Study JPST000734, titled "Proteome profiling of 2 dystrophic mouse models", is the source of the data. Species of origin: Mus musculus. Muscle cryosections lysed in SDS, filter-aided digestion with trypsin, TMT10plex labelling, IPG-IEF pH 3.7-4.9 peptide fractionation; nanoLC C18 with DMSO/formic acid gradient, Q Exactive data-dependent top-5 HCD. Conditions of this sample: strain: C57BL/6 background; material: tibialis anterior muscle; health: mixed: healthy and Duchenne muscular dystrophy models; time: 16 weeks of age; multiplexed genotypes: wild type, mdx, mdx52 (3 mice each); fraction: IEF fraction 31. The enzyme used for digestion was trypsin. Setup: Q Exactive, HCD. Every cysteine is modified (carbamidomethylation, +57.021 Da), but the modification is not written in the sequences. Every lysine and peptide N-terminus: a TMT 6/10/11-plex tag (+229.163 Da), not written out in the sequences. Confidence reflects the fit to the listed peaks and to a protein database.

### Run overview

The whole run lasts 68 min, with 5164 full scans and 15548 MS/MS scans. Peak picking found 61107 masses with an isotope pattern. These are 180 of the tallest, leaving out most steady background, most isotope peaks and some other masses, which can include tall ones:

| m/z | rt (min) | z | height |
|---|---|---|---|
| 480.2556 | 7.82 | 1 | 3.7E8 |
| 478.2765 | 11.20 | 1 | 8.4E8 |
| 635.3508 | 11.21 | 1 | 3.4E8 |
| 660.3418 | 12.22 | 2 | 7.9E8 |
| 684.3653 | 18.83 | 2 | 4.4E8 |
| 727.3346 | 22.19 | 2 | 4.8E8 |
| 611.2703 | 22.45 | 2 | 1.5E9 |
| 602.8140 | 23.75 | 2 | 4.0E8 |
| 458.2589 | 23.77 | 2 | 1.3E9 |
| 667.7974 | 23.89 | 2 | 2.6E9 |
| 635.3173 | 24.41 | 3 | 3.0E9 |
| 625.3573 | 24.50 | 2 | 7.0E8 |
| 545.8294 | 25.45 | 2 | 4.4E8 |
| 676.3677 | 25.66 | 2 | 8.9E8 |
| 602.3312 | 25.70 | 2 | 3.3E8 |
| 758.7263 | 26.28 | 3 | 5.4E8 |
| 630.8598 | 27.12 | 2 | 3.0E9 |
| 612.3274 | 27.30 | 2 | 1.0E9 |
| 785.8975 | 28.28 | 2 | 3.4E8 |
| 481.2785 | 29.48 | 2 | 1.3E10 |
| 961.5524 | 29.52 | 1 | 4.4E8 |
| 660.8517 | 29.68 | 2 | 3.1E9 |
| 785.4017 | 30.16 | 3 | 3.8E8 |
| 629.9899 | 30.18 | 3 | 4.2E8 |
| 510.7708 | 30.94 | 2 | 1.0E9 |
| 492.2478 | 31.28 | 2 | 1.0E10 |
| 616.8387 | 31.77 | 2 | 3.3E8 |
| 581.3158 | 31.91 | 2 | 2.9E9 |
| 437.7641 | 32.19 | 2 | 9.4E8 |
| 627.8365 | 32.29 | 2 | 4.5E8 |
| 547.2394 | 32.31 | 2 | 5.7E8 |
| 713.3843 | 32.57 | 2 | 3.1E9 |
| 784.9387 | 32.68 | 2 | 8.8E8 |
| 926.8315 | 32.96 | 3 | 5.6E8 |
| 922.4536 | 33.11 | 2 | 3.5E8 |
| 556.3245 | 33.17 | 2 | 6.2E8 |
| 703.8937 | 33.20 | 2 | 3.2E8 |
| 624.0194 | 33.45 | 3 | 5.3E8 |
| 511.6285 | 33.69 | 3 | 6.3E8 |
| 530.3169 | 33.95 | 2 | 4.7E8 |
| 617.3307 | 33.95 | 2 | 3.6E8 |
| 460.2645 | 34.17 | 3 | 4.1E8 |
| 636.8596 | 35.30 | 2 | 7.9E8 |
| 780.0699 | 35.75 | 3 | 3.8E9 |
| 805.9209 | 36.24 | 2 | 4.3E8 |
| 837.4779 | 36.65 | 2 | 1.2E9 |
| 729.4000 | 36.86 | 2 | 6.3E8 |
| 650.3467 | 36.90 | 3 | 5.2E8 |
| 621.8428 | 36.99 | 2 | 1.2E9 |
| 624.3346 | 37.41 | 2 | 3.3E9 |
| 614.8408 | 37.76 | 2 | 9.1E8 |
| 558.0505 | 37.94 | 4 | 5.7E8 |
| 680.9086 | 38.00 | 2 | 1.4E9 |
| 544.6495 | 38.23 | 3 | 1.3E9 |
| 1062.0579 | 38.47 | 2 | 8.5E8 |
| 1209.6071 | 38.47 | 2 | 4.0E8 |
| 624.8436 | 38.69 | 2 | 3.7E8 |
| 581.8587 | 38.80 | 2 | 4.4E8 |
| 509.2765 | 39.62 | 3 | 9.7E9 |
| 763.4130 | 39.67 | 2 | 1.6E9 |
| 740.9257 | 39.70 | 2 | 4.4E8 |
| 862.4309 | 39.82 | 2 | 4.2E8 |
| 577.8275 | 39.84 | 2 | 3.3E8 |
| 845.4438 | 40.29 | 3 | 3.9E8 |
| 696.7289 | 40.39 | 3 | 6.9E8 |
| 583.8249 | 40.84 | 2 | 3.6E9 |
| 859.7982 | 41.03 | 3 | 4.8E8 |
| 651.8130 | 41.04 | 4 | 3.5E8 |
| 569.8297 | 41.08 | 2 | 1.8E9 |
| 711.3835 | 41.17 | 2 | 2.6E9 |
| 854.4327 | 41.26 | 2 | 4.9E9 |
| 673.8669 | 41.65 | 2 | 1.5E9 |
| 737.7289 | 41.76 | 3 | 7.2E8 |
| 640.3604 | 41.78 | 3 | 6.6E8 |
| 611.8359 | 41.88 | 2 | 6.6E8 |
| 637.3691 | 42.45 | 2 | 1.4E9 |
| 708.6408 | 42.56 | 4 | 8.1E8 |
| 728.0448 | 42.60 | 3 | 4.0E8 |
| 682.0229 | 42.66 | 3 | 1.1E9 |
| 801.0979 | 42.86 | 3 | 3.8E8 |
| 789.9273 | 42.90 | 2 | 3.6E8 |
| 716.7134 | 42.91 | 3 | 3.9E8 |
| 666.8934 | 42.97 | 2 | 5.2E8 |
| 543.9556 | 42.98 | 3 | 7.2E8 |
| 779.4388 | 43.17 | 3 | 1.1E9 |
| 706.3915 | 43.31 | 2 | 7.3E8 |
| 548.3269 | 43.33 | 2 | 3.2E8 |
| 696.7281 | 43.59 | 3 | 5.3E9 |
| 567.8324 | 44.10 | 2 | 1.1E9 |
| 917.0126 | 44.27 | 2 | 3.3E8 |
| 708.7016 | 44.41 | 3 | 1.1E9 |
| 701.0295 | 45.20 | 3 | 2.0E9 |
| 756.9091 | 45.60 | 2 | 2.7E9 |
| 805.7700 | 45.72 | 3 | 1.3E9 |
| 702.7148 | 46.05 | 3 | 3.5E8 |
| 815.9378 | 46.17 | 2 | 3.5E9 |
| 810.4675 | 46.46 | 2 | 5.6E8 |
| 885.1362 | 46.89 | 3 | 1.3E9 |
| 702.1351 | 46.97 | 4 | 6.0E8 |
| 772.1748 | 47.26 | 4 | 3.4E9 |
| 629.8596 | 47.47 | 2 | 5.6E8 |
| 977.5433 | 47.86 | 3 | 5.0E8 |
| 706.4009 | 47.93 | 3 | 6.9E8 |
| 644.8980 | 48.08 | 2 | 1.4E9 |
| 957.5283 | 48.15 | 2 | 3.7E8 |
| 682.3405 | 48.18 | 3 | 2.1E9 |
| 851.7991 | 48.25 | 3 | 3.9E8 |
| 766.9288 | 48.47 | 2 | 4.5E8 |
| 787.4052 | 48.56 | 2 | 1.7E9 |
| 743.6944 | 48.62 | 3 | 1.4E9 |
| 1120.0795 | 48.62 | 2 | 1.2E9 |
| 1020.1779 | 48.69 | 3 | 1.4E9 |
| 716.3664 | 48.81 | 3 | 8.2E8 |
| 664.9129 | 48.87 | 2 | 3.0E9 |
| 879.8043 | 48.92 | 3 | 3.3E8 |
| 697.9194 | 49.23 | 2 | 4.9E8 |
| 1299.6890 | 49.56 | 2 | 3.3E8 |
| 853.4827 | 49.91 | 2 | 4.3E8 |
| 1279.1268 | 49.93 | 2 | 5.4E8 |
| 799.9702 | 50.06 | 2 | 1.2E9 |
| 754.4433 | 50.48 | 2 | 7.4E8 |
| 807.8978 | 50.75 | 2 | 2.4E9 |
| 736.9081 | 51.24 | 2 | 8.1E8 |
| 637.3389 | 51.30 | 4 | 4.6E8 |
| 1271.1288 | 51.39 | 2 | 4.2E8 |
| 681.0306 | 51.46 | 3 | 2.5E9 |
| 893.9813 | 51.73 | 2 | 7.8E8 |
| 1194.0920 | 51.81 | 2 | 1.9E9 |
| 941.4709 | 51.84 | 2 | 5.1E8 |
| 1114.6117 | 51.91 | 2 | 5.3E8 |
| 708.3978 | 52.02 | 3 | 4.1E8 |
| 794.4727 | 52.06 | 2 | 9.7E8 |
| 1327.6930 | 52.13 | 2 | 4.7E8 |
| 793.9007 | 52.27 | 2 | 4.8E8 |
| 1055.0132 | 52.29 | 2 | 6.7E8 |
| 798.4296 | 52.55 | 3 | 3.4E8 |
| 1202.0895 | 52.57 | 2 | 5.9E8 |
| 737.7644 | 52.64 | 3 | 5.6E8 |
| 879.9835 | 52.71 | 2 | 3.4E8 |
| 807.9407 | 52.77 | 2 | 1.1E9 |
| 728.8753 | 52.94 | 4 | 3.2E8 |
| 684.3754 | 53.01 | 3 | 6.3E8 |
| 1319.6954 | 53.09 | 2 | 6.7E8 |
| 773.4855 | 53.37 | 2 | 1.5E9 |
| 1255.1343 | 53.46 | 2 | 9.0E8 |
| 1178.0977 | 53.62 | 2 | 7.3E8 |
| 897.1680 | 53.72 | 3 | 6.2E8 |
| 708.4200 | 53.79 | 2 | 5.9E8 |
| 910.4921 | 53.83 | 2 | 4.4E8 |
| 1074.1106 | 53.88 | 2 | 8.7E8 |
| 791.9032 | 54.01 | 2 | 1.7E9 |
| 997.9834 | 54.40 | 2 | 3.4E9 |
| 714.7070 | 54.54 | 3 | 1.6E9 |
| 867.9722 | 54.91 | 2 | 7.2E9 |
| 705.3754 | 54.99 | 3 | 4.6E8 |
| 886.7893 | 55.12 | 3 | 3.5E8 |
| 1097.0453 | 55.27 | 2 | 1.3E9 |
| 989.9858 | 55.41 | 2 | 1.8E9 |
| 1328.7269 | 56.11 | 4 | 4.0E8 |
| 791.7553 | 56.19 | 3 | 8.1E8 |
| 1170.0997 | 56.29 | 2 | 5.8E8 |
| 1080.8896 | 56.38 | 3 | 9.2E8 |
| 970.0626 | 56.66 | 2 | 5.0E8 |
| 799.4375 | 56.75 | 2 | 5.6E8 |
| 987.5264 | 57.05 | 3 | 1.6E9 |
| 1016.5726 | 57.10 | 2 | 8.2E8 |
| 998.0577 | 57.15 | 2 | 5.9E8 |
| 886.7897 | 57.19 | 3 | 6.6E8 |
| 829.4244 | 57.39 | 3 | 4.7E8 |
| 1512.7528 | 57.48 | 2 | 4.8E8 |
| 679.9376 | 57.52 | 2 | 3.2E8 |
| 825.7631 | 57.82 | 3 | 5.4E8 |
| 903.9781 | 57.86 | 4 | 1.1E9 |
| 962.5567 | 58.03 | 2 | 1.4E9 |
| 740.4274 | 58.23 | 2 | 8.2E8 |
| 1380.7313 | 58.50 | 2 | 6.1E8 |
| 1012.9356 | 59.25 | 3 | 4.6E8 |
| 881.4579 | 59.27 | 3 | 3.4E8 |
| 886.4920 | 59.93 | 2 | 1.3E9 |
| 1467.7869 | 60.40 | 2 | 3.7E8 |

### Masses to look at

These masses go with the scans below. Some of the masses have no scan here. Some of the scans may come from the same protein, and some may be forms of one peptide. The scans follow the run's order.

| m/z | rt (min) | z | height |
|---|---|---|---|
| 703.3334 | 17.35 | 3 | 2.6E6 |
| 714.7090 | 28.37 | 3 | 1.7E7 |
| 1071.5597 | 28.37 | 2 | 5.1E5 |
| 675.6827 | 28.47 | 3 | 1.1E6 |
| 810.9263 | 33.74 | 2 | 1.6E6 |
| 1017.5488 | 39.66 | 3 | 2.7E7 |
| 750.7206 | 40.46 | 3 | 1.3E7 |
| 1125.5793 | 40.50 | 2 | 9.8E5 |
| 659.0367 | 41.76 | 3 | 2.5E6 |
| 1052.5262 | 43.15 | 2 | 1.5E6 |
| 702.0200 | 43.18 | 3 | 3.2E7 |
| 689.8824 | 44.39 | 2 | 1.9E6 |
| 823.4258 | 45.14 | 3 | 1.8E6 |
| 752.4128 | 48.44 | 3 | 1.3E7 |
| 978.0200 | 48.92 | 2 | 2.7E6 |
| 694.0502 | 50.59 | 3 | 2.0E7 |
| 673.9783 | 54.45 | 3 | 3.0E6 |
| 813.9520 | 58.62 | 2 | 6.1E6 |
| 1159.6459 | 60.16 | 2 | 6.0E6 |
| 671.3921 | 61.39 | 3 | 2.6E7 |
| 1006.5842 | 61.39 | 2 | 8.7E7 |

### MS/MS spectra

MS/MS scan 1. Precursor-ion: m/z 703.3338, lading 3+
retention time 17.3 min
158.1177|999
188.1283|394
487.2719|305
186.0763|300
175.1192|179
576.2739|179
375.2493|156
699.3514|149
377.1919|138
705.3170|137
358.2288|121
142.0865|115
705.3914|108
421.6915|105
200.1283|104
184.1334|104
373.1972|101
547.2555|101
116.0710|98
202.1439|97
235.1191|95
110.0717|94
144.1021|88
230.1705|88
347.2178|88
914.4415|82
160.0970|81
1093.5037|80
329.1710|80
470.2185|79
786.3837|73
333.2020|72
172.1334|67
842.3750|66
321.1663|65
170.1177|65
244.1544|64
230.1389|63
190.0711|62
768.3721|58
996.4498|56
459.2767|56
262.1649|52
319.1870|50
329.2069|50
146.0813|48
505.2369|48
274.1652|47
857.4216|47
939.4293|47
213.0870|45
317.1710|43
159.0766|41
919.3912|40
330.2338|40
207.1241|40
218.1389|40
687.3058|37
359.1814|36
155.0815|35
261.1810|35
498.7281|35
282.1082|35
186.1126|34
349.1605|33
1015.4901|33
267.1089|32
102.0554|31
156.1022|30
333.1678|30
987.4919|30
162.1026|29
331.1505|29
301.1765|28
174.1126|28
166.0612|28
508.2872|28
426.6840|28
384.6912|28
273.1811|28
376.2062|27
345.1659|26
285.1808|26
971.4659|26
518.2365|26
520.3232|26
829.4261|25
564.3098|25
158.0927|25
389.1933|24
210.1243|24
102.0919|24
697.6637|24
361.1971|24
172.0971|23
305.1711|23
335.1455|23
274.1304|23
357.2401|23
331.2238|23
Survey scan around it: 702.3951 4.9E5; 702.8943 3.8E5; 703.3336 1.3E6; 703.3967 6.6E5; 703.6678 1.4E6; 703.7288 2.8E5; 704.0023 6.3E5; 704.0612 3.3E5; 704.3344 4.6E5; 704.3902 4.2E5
Ions assigned:
487.2719,b2
175.1192,y1
576.2739,y5
699.3514,b4
705.3170,y6
358.2288,b1
421.6915,y7²⁺
547.2555,y10²⁺
110.0717,imm H
230.1705,tag ion
914.4415,b7
1093.5037,y10
470.2185,y8²⁺
786.3837,b5
842.3750,y7
768.3721,b5-H2O
996.4498,y9
459.2767,a2
505.2369,y4
857.4216,b6
939.4293,y8
330.2338,a1
687.3058,y6-H2O
498.7281,y9²⁺
1015.4901,b8
102.0554,imm E
987.4919,a8
518.2365,PGPHE internal
829.4261,a6
158.0927,y1-NH3
389.1933,PGPH internal
697.6637,precursor-NH3³⁺
Ranking:
- QEPDSAGTPGPHEASQDR, 99%

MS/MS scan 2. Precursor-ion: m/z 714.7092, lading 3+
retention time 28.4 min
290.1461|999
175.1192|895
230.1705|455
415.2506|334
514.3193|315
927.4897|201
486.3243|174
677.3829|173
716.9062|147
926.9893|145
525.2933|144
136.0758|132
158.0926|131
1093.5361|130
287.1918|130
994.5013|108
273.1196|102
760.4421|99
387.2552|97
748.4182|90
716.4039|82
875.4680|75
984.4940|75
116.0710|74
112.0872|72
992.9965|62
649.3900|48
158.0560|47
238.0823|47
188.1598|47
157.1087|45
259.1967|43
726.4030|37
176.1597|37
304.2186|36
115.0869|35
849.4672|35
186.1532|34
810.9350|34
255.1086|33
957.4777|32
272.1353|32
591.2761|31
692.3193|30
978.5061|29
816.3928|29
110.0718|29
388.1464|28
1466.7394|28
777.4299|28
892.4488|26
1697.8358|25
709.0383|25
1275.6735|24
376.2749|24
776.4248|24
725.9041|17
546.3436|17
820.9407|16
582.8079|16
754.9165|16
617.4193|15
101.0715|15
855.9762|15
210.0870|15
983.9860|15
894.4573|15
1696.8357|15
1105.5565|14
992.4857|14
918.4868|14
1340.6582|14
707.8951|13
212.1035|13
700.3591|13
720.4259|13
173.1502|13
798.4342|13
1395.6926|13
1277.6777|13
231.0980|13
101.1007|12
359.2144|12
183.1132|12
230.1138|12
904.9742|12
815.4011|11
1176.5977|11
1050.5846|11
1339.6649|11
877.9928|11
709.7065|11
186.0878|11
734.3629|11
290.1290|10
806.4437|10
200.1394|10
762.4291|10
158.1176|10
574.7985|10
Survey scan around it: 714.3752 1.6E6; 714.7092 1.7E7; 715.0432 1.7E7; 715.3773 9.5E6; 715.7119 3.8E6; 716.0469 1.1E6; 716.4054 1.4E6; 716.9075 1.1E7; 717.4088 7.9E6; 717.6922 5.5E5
Ions assigned:
290.1461,y2
175.1192,y1
230.1705,tag ion
415.2506,b2
514.3193,b3
927.4897,b13²⁺ M+1
486.3243,a3
677.3829,b4
926.9893,b13²⁺
525.2933,y7²⁺
136.0758,imm Y
158.0926,y1-NH3
1093.5361,b8
287.1918,b1
273.1196,y2-NH3
387.2552,a2
748.4182,b5
984.4940,b14²⁺
112.0872,imm R-NH3
649.3900,a4
157.1087,y1-H2O
259.1967,a1
849.4672,b6
810.9350,b11-H2O²⁺
272.1353,y2-H2O
591.2761,y5
692.3193,y6
978.5061,b7
388.1464,y3-NH3
709.0383,precursor-NH3³⁺
776.4248,b10²⁺
725.9041,b9²⁺
546.3436,KTS internal
582.8079,y8²⁺
101.0715,imm Q
720.4259,a5
231.0980,TE internal
Ranking:
- GQVYATEDKTSVDDR, 99%

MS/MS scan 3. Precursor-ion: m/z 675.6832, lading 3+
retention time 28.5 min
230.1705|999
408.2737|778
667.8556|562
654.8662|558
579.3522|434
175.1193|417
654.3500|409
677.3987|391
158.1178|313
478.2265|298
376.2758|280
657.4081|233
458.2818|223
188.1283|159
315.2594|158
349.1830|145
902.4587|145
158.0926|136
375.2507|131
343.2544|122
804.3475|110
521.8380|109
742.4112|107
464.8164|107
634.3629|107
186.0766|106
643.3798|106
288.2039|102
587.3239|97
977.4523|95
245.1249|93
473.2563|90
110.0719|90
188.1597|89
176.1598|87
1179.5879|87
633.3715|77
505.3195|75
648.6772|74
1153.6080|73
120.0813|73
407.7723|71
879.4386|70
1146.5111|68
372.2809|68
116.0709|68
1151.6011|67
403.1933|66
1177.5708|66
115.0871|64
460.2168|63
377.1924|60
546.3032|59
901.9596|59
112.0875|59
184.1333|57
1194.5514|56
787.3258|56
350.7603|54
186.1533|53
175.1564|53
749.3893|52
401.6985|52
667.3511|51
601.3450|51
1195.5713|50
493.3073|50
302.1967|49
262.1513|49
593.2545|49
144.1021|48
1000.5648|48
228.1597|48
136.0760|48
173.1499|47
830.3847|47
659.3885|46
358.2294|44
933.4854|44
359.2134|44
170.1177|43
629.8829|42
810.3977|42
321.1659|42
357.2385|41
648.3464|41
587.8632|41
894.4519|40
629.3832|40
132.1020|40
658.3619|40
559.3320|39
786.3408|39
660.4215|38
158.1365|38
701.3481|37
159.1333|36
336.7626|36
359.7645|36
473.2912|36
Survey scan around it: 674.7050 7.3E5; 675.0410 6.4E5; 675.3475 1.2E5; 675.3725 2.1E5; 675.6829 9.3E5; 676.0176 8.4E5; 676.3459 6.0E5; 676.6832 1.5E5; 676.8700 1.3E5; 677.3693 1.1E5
Ions assigned:
230.1705,tag ion
408.2737,b3²⁺
579.3522,b6²⁺
175.1193,y1
654.3500,precursor-CH4SO³⁺
478.2265,y4
315.2594,a1
349.1830,y3
158.0926,y1-NH3
343.2544,b1
804.3475,y7-CH4SO
521.8380,b5²⁺
464.8164,b4²⁺
643.3798,b7²⁺
245.1249,y2-NH3
1146.5111,y10-CH4SO
460.2168,y4-H2O
112.0875,imm R-NH3
350.7603,b2²⁺
262.1513,y2
593.2545,y5
Ranking:
- IKDINDQM[+15.9949]DESSR, 99%

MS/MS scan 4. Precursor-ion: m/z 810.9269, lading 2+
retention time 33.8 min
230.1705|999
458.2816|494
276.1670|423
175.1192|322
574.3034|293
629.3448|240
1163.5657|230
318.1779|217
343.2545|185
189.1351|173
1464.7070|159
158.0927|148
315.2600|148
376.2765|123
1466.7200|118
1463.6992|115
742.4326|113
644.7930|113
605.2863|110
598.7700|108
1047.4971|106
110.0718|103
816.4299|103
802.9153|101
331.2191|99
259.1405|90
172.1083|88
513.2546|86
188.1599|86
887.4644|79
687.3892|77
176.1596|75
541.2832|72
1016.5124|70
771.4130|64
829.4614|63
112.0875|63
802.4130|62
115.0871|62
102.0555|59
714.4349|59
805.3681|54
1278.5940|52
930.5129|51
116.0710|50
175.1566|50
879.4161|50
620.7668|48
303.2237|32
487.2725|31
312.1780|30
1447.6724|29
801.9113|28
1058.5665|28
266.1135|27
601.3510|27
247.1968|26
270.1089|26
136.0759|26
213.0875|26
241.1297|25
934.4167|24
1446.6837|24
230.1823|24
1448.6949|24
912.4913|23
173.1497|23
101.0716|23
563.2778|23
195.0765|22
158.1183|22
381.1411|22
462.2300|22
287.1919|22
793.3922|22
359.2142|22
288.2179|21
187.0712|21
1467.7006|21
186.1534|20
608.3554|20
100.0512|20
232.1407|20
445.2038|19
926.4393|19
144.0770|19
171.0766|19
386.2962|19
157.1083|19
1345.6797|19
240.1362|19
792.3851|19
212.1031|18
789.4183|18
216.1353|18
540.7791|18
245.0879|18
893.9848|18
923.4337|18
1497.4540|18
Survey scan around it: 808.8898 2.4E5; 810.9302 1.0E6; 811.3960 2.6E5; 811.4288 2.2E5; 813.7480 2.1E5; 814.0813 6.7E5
Ions assigned:
230.1705,tag ion
458.2816,b2
276.1670,y2
175.1192,y1
629.3448,b4
1163.5657,y11
343.2545,b1
158.0927,y1-NH3
315.2600,a1
742.4326,b5
802.9153,precursor-NH3²⁺ M+1
259.1405,y2-NH3
829.4614,b6
112.0875,imm R-NH3
802.4130,precursor-NH3²⁺
102.0555,imm E
714.4349,a5
1278.5940,y12
930.5129,b7
879.4161,y8
801.9113,precursor-H2O²⁺
1058.5665,b8
601.3510,a4
912.4913,b7-H2O
101.0716,imm Q
563.2778,y5
462.2300,y4
445.2038,y4-NH3
157.1083,y1-H2O
1345.6797,b11
792.3851,y7
Ranking:
- LDGNLSTQTGETR, 99%

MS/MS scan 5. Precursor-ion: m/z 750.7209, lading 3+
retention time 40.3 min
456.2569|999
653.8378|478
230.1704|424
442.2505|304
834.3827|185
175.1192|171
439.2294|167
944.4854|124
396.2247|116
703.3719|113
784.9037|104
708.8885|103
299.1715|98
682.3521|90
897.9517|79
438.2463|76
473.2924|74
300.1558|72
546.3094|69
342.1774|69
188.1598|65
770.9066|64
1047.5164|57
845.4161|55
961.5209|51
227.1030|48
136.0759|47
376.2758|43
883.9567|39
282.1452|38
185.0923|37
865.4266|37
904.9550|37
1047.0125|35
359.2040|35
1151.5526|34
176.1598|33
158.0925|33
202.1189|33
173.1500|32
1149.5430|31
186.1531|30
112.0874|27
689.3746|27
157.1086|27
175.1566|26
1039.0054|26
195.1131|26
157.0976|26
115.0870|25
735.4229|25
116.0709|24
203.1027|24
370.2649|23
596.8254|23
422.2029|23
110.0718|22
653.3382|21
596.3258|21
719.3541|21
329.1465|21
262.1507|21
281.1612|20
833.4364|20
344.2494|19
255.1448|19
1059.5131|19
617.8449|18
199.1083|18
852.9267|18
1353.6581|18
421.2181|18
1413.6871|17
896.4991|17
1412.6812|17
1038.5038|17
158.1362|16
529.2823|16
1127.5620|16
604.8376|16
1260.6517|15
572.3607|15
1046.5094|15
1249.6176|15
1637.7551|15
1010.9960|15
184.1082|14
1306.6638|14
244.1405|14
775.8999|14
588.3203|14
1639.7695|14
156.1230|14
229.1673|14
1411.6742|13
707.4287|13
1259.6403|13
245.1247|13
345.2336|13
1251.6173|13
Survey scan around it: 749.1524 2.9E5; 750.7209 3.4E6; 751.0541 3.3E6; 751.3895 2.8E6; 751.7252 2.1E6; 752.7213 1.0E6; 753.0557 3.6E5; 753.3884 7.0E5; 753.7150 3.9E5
Ions assigned:
456.2569,y4
653.8378,b7²⁺
230.1704,tag ion
442.2505,b2
834.3827,b5
175.1192,y1
439.2294,y4-NH3
944.4854,y8
703.3719,b8²⁺
784.9037,b9²⁺
708.8885,y10²⁺
682.3521,y6
897.9517,b11²⁺
438.2463,y4-H2O
473.2924,DK internal
342.1774,y3-NH3
845.4161,y7
227.1030,PE internal
136.0759,imm Y
282.1452,PPS internal
185.0923,PS internal
904.9550,y13²⁺
359.2040,y3
158.0925,y1-NH3
112.0874,imm R-NH3
157.1086,y1-H2O
195.1131,PP internal
157.0976,PS-CO internal
735.4229,KDVY internal
596.8254,b6²⁺ M+1
596.3258,b6²⁺
719.3541,b4
262.1507,y2
833.4364,b10²⁺
1059.5131,y9
199.1083,PE-CO internal
852.9267,y12-NH3²⁺
529.2823,b3
572.3607,KDV internal
1306.6638,b7
244.1405,y2-H2O
775.8999,b9-H2O²⁺
588.3203,DKD internal
245.1247,y2-NH3
Ranking:
- PDSW[+3.9949]DKDVYPEPPSR, 90%

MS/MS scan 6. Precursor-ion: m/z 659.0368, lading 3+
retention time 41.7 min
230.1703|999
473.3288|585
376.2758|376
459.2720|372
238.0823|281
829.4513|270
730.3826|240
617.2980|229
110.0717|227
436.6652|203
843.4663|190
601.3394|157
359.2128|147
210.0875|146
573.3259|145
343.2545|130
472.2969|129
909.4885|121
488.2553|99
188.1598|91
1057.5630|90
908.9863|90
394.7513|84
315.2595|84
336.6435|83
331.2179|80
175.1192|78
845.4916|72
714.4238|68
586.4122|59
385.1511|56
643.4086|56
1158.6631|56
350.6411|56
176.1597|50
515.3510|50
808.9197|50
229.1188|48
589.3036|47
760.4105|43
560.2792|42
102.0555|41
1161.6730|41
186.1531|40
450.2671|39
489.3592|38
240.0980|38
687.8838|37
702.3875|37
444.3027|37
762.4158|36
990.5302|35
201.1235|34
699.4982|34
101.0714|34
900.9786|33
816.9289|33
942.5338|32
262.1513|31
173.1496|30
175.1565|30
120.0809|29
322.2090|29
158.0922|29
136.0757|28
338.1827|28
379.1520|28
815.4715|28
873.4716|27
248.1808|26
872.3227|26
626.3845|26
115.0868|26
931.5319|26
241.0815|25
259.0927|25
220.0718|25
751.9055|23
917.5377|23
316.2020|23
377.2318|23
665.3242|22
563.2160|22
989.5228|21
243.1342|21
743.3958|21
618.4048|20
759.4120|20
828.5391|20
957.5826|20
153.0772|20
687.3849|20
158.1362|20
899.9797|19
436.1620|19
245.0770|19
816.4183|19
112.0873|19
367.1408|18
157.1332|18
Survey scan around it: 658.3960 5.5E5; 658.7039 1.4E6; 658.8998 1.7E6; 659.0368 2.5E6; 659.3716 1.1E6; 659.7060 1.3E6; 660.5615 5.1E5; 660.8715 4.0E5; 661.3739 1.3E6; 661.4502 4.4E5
Ions assigned:
230.1703,tag ion
376.2758,y1
459.2720,y5²⁺
829.4513,b5
601.3394,b3
573.3259,y7²⁺
343.2545,b1
472.2969,b2
1057.5630,b7
394.7513,y4²⁺
315.2595,a1
714.4238,b4
643.4086,y3-NH3
515.3510,y2-NH3
102.0555,imm E
450.2671,y5-H2O²⁺
687.8838,y9²⁺ M+1
444.3027,a2
101.0714,imm Q
942.5338,b6
322.2090,y3-NH3²⁺
751.9055,y10²⁺
917.5377,y5
743.3958,y10-NH3²⁺
687.3849,y9²⁺
816.4183,y11²⁺
112.0873,imm R-NH3
Ranking:
- LEELDLDEQQRK as its M+1 isotope, 99%

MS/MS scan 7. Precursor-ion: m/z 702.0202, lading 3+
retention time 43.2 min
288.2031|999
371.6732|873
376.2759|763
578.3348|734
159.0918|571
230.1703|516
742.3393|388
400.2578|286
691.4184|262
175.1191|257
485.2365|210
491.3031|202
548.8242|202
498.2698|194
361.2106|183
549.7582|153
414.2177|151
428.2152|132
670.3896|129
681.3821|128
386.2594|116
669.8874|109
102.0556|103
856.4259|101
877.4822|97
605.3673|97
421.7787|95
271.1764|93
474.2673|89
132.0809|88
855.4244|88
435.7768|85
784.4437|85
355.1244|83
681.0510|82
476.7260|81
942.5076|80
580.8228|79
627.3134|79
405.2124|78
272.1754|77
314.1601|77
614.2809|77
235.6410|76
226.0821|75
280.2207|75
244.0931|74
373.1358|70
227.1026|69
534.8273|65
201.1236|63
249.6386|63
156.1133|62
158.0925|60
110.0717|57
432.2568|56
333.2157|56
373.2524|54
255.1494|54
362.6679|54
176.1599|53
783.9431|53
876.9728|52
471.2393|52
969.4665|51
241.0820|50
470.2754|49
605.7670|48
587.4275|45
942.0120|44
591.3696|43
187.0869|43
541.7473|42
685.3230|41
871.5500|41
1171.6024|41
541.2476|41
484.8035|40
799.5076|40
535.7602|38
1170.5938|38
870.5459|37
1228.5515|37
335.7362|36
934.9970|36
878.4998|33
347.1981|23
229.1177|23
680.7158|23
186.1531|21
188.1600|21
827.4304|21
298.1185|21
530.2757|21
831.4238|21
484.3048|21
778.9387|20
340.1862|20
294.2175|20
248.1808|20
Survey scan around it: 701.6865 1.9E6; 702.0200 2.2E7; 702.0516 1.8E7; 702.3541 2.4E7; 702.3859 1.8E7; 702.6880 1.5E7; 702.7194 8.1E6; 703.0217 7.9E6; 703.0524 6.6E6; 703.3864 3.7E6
Ions assigned:
371.6732,b4²⁺
376.2759,y1
578.3348,y3
159.0918,imm W
230.1703,tag ion
742.3393,b4
691.4184,y4
485.2365,b6²⁺
491.3031,y2
498.2698,b2
361.2106,b1
549.7582,b7²⁺
428.2152,b5²⁺
102.0556,imm E
855.4244,b5
355.1244,NEE-H2O internal
476.7260,b6-NH3²⁺
627.3134,b3
314.1601,b3²⁺
614.2809,b8²⁺
226.0821,NE-H2O internal
244.0931,NE internal
373.1358,NEE internal
201.1236,IS internal
249.6386,b2²⁺
110.0717,imm H
333.2157,a1
362.6679,b4-H2O²⁺
969.4665,b6
470.2754,a2
605.7670,b8-NH3²⁺
541.7473,b7-NH3²⁺ M+1
541.2476,b7-NH3²⁺
229.1177,DI internal
827.4304,a5
Ranking:
- MHEDINEEWISDK, 99%

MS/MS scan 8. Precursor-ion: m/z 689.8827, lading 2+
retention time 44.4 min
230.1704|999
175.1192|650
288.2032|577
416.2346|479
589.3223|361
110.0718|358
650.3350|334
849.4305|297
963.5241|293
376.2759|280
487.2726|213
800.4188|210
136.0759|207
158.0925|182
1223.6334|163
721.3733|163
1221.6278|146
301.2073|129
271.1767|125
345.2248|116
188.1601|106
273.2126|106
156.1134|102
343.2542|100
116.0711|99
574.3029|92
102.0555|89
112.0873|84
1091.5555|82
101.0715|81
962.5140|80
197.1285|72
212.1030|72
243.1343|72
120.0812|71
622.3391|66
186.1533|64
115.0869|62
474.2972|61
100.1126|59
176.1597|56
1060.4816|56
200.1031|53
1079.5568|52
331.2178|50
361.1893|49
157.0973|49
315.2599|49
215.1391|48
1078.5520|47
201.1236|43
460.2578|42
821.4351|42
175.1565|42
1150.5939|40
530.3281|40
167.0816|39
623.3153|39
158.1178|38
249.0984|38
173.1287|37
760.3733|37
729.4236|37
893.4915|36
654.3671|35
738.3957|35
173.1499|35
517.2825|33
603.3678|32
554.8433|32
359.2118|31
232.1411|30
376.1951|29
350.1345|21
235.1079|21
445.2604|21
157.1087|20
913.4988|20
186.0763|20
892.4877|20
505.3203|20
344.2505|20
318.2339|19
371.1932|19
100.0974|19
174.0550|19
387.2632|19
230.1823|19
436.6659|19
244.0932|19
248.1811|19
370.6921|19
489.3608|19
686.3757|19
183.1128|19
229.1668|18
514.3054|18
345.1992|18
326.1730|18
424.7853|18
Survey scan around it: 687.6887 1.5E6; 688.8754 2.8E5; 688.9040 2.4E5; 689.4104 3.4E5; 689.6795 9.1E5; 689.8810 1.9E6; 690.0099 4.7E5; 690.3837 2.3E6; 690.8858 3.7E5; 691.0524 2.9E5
Ions assigned:
230.1704,tag ion
175.1192,y1
288.2032,y2
416.2346,b2
650.3350,b4
849.4305,b6
963.5241,y8
487.2726,b3
136.0759,imm Y
158.0925,y1-NH3
721.3733,b5
301.2073,b1
271.1767,y2-NH3
273.2126,a1
102.0555,imm E
112.0873,imm R-NH3
1091.5555,b8
101.0715,imm Q
962.5140,b7
243.1343,LE internal
622.3391,a4
200.1031,AQ internal
1079.5568,y9 M+1
215.1391,LE-CO internal
1078.5520,y9
821.4351,a6
530.3281,y4
729.4236,y6
350.1345,DAY internal
235.1079,AY internal
157.1087,y1-H2O
892.4877,y7
371.1932,QLE internal
Ranking:
- ADAYAQLELR, 99%

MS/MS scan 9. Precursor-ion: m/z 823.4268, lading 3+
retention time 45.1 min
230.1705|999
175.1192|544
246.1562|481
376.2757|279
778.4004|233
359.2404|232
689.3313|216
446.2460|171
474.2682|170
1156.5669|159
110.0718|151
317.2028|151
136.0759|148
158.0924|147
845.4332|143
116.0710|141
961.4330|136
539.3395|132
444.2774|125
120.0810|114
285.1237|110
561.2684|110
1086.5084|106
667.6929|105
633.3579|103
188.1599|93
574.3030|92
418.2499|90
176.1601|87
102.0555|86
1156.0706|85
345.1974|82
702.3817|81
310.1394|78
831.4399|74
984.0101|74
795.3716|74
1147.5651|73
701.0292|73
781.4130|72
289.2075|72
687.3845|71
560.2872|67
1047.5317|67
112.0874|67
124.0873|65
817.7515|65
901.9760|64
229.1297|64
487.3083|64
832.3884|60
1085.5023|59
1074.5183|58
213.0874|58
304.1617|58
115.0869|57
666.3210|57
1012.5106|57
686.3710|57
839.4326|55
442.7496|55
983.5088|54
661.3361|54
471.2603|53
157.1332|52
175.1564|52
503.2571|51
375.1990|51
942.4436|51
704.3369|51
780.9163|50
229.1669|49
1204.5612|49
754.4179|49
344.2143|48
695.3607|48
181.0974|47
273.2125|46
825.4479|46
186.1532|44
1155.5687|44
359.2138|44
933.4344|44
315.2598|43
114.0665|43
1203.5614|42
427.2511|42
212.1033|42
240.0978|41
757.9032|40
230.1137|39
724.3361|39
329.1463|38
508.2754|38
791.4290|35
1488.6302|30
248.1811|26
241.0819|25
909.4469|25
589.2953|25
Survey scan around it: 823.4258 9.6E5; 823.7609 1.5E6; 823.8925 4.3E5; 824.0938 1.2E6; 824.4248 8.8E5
Ions assigned:
230.1705,tag ion
175.1192,y1
246.1562,y2
689.3313,b4
446.2460,b2
317.2028,b1
136.0759,imm Y
158.0924,y1-NH3
845.4332,b10²⁺
961.4330,b6
633.3579,y8²⁺
418.2499,a2
102.0555,imm E
984.0101,b12²⁺ M+1
781.4130,b9²⁺ M+1
289.2075,a1
560.2872,b3
1047.5317,b13²⁺
112.0874,imm R-NH3
817.7515,precursor-NH3³⁺
901.9760,b11²⁺
229.1297,y2-NH3
832.3884,b5
1074.5183,b7
666.3210,y5
983.5088,b12²⁺
661.3361,a4
503.2571,y4
375.1990,y3
780.9163,b9²⁺
1204.5612,b8 M+1
754.4179,y10²⁺
933.4344,a6
1203.5614,b8
329.1463,QEA internal
Ranking:
- SENEE[+14.0157]ELEKELYQEAR, 85%
- something else, 15%

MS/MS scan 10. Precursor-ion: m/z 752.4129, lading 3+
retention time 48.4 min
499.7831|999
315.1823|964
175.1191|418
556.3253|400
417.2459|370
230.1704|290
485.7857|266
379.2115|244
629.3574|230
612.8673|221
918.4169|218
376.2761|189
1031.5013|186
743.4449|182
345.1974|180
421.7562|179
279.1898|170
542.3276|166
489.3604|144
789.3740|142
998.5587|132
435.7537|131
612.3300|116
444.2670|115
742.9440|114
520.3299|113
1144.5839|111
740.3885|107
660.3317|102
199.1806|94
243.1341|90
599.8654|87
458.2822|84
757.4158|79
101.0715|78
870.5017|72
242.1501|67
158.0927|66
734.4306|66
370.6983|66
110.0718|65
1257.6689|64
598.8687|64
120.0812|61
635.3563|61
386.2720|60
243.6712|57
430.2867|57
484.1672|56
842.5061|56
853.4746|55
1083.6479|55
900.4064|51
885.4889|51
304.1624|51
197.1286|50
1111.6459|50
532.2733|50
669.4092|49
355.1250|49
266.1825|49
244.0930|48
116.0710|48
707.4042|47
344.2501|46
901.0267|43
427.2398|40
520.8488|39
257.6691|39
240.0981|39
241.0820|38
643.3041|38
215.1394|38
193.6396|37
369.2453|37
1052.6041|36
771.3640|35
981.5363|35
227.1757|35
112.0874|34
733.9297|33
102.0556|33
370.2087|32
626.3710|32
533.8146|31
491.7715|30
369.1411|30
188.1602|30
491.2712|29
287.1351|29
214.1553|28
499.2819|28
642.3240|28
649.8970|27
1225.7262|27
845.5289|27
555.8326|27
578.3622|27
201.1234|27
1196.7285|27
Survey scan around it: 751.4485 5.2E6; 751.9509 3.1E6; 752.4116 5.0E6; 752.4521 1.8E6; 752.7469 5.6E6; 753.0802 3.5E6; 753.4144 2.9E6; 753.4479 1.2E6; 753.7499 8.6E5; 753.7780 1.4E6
Ions assigned:
499.7831,b6²⁺
315.1823,b3²⁺
175.1191,y1
556.3253,b7²⁺
417.2459,y3
230.1704,tag ion
379.2115,b4²⁺
629.3574,b3
612.8673,b8²⁺
918.4169,y7
1031.5013,y8
789.3740,y6
998.5587,b6
435.7537,b5²⁺
612.3300,b3-NH3
1144.5839,y9
740.3885,b4-NH3
660.3317,y5
199.1806,LL-CO internal
243.1341,IE internal
757.4158,b4
101.0715,imm Q
870.5017,b5
242.1501,QL internal
158.0927,y1-NH3
370.6983,b4-NH3²⁺
1257.6689,y10
386.2720,b1
842.5061,a5
853.4746,b5-NH3
1083.6479,a7
900.4064,y7-H2O
304.1624,y2
1111.6459,b7
532.2733,y4
669.4092,b9²⁺
244.0930,QD internal
427.2398,b5-NH3²⁺
257.6691,b2²⁺
643.3041,y5-NH3
215.1394,IE-CO internal
193.6396,b1²⁺
771.3640,y6-H2O
981.5363,b6-NH3
227.1757,LL internal
112.0874,imm R-NH3
733.9297,b10²⁺
102.0556,imm E
370.2087,b4-H2O²⁺
491.7715,b6-NH3²⁺ M+1
491.2712,b6-NH3²⁺
287.1351,y2-NH3
214.1553,QL-CO internal
642.3240,y5-H2O
Ranking:
- RQDQLQLLIEEQDLER, 99%

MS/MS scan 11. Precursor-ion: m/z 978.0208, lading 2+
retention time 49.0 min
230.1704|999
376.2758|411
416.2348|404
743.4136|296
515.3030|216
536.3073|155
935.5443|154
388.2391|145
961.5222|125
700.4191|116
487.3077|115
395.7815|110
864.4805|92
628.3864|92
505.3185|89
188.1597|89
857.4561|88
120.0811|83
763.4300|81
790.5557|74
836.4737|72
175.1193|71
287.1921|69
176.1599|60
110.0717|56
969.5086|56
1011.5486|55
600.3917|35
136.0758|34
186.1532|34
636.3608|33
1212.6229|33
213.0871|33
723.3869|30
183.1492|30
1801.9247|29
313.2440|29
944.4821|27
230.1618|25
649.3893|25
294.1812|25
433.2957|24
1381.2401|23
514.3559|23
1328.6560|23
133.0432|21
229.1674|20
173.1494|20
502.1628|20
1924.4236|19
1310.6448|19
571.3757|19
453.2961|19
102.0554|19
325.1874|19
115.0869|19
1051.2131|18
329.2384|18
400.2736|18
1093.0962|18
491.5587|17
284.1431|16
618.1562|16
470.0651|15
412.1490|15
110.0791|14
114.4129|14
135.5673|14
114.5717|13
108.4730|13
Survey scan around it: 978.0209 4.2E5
Ions assigned:
230.1704,tag ion
376.2758,y1
416.2348,b2
743.4136,b5
515.3030,b3
536.3073,y2
388.2391,a2
487.3077,a3
864.4805,y6
628.3864,b4
857.4561,b6
120.0811,imm F
763.4300,y5
287.1921,b1
969.5086,precursor-NH3²⁺
1011.5486,y7
600.3917,a4
1212.6229,y9
944.4821,b7
649.3893,y3
133.0432,imm C(cam)
102.0554,imm E
Ranking:
- GEVLDNSFTGGICK, 99%

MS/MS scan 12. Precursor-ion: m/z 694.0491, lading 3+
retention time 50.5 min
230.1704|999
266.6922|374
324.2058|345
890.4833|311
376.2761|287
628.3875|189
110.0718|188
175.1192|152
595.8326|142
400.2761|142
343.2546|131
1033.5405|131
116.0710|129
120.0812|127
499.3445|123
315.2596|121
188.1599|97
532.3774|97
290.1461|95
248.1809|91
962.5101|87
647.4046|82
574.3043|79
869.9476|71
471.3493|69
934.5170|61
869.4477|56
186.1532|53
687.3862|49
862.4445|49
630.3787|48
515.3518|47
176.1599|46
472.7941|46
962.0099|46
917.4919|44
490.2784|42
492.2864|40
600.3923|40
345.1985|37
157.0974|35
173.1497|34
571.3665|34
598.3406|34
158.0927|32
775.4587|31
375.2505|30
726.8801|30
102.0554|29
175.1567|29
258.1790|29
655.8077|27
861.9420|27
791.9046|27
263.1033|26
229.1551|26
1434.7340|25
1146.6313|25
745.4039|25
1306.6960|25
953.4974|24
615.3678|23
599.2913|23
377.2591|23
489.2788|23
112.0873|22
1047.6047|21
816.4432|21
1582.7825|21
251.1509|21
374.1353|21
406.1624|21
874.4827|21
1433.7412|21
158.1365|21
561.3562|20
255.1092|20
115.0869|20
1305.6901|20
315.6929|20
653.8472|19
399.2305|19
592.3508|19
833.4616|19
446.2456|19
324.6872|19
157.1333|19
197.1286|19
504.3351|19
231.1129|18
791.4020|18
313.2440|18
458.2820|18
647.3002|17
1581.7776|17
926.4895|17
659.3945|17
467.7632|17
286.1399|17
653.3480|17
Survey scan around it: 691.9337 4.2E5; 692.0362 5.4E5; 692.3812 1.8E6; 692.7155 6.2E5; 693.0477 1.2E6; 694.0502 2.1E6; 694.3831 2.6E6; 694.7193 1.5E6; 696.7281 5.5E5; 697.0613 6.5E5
Ions assigned:
230.1704,tag ion
266.6922,y2²⁺
324.2058,y3²⁺
890.4833,b6
376.2761,y1
628.3875,b4
595.8326,y8²⁺
400.2761,b2
343.2546,b1
1033.5405,b7
120.0812,imm F
499.3445,b3
315.2596,a1
532.3774,y2
647.4046,y3
869.9476,y13²⁺ M+1
471.3493,a3
934.5170,y6
869.4477,y13²⁺
630.3787,y3-NH3
515.3518,y2-NH3
917.4919,y6-NH3
600.3923,a4
157.0974,GV internal
775.4587,b5
726.8801,y10²⁺
102.0554,imm E
258.1790,y2-NH3²⁺
791.9046,y11²⁺ M+1
263.1033,FD internal
1434.7340,y10-H2O
1146.6313,b8
745.4039,y4-NH3
1306.6960,y9 M+1
112.0873,imm R-NH3
1047.6047,y7
816.4432,y5-NH3
406.1624,FDE[+14.0157] internal
1433.7412,b11
1305.6901,y9
315.6929,y3-NH3²⁺
653.8472,y9²⁺ M+1
833.4616,y5
791.4020,y11²⁺
467.7632,y6²⁺
286.1399,GVE internal
653.3480,y9²⁺
Ranking:
- LGVEFDE[+14.0157]ITADDRK, 90%

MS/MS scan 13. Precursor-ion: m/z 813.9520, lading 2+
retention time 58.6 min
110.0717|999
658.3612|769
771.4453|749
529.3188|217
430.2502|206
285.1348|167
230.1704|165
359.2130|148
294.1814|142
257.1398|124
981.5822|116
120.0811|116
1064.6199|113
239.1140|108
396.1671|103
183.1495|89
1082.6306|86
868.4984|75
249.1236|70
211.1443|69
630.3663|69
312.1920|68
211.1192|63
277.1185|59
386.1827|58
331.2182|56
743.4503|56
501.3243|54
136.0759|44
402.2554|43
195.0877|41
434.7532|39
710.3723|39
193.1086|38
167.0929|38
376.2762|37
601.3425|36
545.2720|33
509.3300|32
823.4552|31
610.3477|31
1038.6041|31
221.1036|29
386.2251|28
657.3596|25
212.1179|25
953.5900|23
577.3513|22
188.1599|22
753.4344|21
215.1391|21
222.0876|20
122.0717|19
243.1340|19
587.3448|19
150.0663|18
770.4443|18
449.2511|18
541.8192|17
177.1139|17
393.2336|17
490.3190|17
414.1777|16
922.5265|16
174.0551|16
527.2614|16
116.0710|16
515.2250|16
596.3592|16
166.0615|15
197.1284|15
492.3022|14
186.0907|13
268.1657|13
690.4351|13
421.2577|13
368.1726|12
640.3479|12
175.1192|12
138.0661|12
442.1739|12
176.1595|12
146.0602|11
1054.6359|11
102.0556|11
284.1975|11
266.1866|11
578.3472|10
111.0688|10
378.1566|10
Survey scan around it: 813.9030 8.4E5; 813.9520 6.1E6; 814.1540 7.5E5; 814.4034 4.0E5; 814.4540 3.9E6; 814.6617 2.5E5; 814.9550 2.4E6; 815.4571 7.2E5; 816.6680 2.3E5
Ions assigned:
110.0717,imm H
658.3612,b4
771.4453,b5
529.3188,b3
430.2502,b2
285.1348,HF internal
230.1704,tag ion
359.2130,b1
294.1814,PLT-H2O internal
257.1398,HF-CO internal
981.5822,b7
120.0811,imm F
1064.6199,b8-H2O
239.1140,TH internal
396.1671,HFE-H2O internal
183.1495,LP-CO internal
1082.6306,b8
868.4984,b6
249.1236,FE-CO internal
211.1443,LP internal
630.3663,a4
312.1920,PLT internal
211.1192,TH-CO internal
277.1185,FE internal
386.1827,THF internal
331.2182,a1
743.4503,a5
501.3243,a3
402.2554,a2
601.3425,b9-H2O²⁺
545.2720,y4
610.3477,b9²⁺
221.1036,TH-H2O internal
953.5900,a7
753.4344,b5-H2O
215.1391,LT internal
243.1340,y2-H2O
449.2511,PLTH internal
414.1777,HFE internal
527.2614,y4-H2O
515.2250,THFE internal
197.1284,LT-H2O internal
368.1726,THF-H2O internal
640.3479,b4-H2O
1054.6359,a8
102.0556,imm E
Ranking:
- EAVELPLTHFEL, 99%

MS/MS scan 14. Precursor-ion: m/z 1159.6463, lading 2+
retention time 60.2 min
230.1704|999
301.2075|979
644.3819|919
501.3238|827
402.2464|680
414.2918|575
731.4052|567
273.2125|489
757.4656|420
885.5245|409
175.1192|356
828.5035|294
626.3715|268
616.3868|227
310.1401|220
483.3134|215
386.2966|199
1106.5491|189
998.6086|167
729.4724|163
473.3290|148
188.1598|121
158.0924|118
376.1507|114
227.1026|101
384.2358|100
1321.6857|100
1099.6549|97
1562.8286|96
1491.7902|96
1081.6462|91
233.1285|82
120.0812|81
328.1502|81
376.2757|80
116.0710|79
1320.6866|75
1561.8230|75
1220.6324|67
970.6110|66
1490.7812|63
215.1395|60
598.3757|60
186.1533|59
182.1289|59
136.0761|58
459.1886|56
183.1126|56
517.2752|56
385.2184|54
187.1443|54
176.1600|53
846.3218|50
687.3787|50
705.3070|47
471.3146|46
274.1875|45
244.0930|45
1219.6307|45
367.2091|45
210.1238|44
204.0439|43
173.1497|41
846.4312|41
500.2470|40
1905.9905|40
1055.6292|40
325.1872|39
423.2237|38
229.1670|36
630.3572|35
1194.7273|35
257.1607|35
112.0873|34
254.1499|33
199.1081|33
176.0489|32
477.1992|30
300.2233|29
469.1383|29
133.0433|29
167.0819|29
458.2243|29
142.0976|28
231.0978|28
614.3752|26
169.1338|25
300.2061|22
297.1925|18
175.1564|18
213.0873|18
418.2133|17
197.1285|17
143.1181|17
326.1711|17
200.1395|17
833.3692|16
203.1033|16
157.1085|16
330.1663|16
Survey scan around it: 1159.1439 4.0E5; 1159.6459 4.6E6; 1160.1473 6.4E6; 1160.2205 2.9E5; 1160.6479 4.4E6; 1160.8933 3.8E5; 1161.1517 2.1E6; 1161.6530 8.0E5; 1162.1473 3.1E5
Ions assigned:
230.1704,tag ion
301.2075,b1
644.3819,b4
501.3238,b3
402.2464,y3
414.2918,b2
731.4052,y6
273.2125,a1
757.4656,b5
885.5245,b7
175.1192,y1
828.5035,b6
626.3715,b4-H2O
616.3868,a4
483.3134,b3-H2O
386.2966,a2
1106.5491,y9
998.6086,b8
729.4724,a5
473.3290,a3
158.0924,y1-NH3
376.1507,PYD internal
384.2358,y3-H2O
1321.6857,y11 M+1
1099.6549,b9
1562.8286,y14 M+1
1491.7902,y13 M+1
1081.6462,b9-H2O
1320.6866,y11
1561.8230,y14
1220.6324,y10 M+1
970.6110,a8
1490.7812,y13
215.1395,IT internal
136.0761,imm Y
517.2752,y4
385.2184,y3-NH3
187.1443,IT-CO internal
705.3070,PYDTLD internal
274.1875,y2
244.0930,DQ internal
1219.6307,y10
846.4312,y7
500.2470,y4-NH3
630.3572,y5
1194.7273,b10-H2O
257.1607,y2-NH3
112.0873,imm R-NH3
477.1992,PYDT internal
458.2243,TLDQ internal
231.0978,SE[+14.0157] internal
213.0873,SE[+14.0157]-H2O internal
197.1285,IT-H2O internal
203.1033,SE[+14.0157]-CO internal
157.1085,y1-H2O
330.1663,DTL internal
Ranking:
- ALSE[+14.0157]IAGITLPYDTLDQVR, 90%

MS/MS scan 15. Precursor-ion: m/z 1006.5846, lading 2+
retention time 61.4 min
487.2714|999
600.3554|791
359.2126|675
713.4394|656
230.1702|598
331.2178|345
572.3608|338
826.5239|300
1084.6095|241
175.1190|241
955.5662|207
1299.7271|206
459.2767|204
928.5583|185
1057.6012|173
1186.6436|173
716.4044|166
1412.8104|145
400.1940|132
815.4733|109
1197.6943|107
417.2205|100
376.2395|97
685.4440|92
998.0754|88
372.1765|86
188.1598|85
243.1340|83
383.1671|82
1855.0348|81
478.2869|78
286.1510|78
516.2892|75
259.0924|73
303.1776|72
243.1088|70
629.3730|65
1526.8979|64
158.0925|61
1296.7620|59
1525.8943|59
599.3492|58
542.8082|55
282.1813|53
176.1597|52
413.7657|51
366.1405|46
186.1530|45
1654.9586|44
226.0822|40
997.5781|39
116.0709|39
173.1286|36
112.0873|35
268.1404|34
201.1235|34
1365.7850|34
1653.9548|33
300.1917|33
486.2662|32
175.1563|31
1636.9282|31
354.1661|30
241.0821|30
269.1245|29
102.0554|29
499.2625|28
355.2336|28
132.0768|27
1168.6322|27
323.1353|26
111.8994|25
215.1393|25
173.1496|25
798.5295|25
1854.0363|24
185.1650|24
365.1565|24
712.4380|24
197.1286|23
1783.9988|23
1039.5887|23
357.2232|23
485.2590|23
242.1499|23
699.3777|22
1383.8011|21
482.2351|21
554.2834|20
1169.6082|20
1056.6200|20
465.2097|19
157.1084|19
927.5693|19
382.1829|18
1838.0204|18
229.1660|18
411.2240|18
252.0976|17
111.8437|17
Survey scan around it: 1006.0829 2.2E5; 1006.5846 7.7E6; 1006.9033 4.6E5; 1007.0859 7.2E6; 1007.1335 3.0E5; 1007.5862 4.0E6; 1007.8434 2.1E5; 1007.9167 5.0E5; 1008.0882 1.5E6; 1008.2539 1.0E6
Ions assigned:
487.2714,b2
600.3554,b3
359.2126,b1
713.4394,b4
230.1702,tag ion
331.2178,a1
572.3608,a3
826.5239,b5
1084.6095,b7
175.1190,y1
955.5662,b6
1299.7271,y11
459.2767,a2
928.5583,y8
1057.6012,y9
1186.6436,y10
716.4044,y6
1412.8104,y12
400.1940,y3-NH3
815.4733,y7
1197.6943,b8
417.2205,y3
685.4440,a4
998.0754,precursor-NH3²⁺
372.1765,LEE internal
243.1340,LE internal
286.1510,y2-NH3
516.2892,y4
259.0924,EE internal
303.1776,y2
243.1088,NQ internal
629.3730,y5
1526.8979,y13 M+1
158.0925,y1-NH3
1296.7620,b9
1525.8943,y13
282.1813,LVS-H2O internal
1654.9586,y14 M+1
997.5781,precursor-H2O²⁺
173.1286,SL-CO internal
112.0873,imm R-NH3
201.1235,SL internal
1365.7850,b10-H2O
1653.9548,y14
300.1917,LVS internal
1636.9282,y14-NH3
354.1661,LEE-H2O internal
241.0821,EE-H2O internal
102.0554,imm E
499.2625,y4-NH3
355.2336,QLL internal
1168.6322,y10-H2O
215.1393,LE-CO internal
798.5295,a5
1039.5887,y9-H2O
485.2590,LLEE internal
242.1499,QL internal
699.3777,y6-NH3
1383.8011,b10
1169.6082,y10-NH3
1056.6200,a7
157.1084,y1-H2O
927.5693,a6
Ranking:
- EQLLLEELVSLVNQR, 99%

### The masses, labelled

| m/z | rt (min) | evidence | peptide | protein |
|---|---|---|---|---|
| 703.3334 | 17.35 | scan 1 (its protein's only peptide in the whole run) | QEPDSAGTPGPHEASQDR | Casz1 (rests on one peptide) |
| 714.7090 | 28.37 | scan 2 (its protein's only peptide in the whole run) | GQVYATEDKTSVDDR | Popdc1 (rests on one peptide) |
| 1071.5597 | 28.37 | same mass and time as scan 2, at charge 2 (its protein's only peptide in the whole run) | GQVYATEDKTSVDDR | Popdc1 (rests on one peptide) |
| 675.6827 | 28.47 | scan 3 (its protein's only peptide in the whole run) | IKDINDQM[+15.9949]DESSR | Phldb2 (rests on one peptide) |
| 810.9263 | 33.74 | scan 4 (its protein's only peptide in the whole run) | LDGNLSTQTGETR | Tbcd (rests on one peptide) |
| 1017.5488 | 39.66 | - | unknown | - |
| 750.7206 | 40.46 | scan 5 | PDSW[+3.9949]DKDVYPEPPSR | Ndufb10 |
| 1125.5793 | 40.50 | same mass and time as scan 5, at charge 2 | PDSW[+3.9949]DKDVYPEPPSR | Ndufb10 |
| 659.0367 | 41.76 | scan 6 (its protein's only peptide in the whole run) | LEELDLDEQQRK as its M+1 isotope | Map2k2 (rests on one peptide) |
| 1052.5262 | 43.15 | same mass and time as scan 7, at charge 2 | MHEDINEEWISDK | Ndufs1 |
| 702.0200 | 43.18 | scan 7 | MHEDINEEWISDK | Ndufs1 |
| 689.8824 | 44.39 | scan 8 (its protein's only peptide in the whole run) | ADAYAQLELR | Abtb2 (rests on one peptide) |
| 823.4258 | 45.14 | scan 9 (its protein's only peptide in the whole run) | SENEE[+14.0157]ELEKELYQEAR | Mtx1 (rests on one peptide) |
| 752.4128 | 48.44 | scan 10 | RQDQLQLLIEEQDLER | Ehbp1l1 |
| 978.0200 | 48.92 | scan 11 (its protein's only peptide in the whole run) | GEVLDNSFTGGICK | C6 (rests on one peptide) |
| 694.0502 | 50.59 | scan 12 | LGVEFDE[+14.0157]ITADDRK | Fabp4 |
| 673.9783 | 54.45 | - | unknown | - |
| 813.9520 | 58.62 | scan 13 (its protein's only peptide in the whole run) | EAVELPLTHFEL | Psmc4 (rests on one peptide) |
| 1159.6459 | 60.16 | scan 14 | ALSE[+14.0157]IAGITLPYDTLDQVR | Ndufs1 |
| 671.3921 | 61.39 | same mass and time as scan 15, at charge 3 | EQLLLEELVSLVNQR | Ehbp1l1 |
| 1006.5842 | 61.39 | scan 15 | EQLLLEELVSLVNQR | Ehbp1l1 |

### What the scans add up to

- Scans 7 and 14: 2 peptides of NADH-ubiquinone oxidoreductase 75 kDa subunit, mitochondrial (Ndufs1, Q91VD9). These scans cover residues 277-289 and 625-643 of its 727 residues.
- Scans 10 and 15: 2 peptides of EH domain-binding protein 1-like protein 1 (Ehbp1l1, Q99MS7). These scans cover residues 1614-1629 and 1657-1671 of its 1716 residues.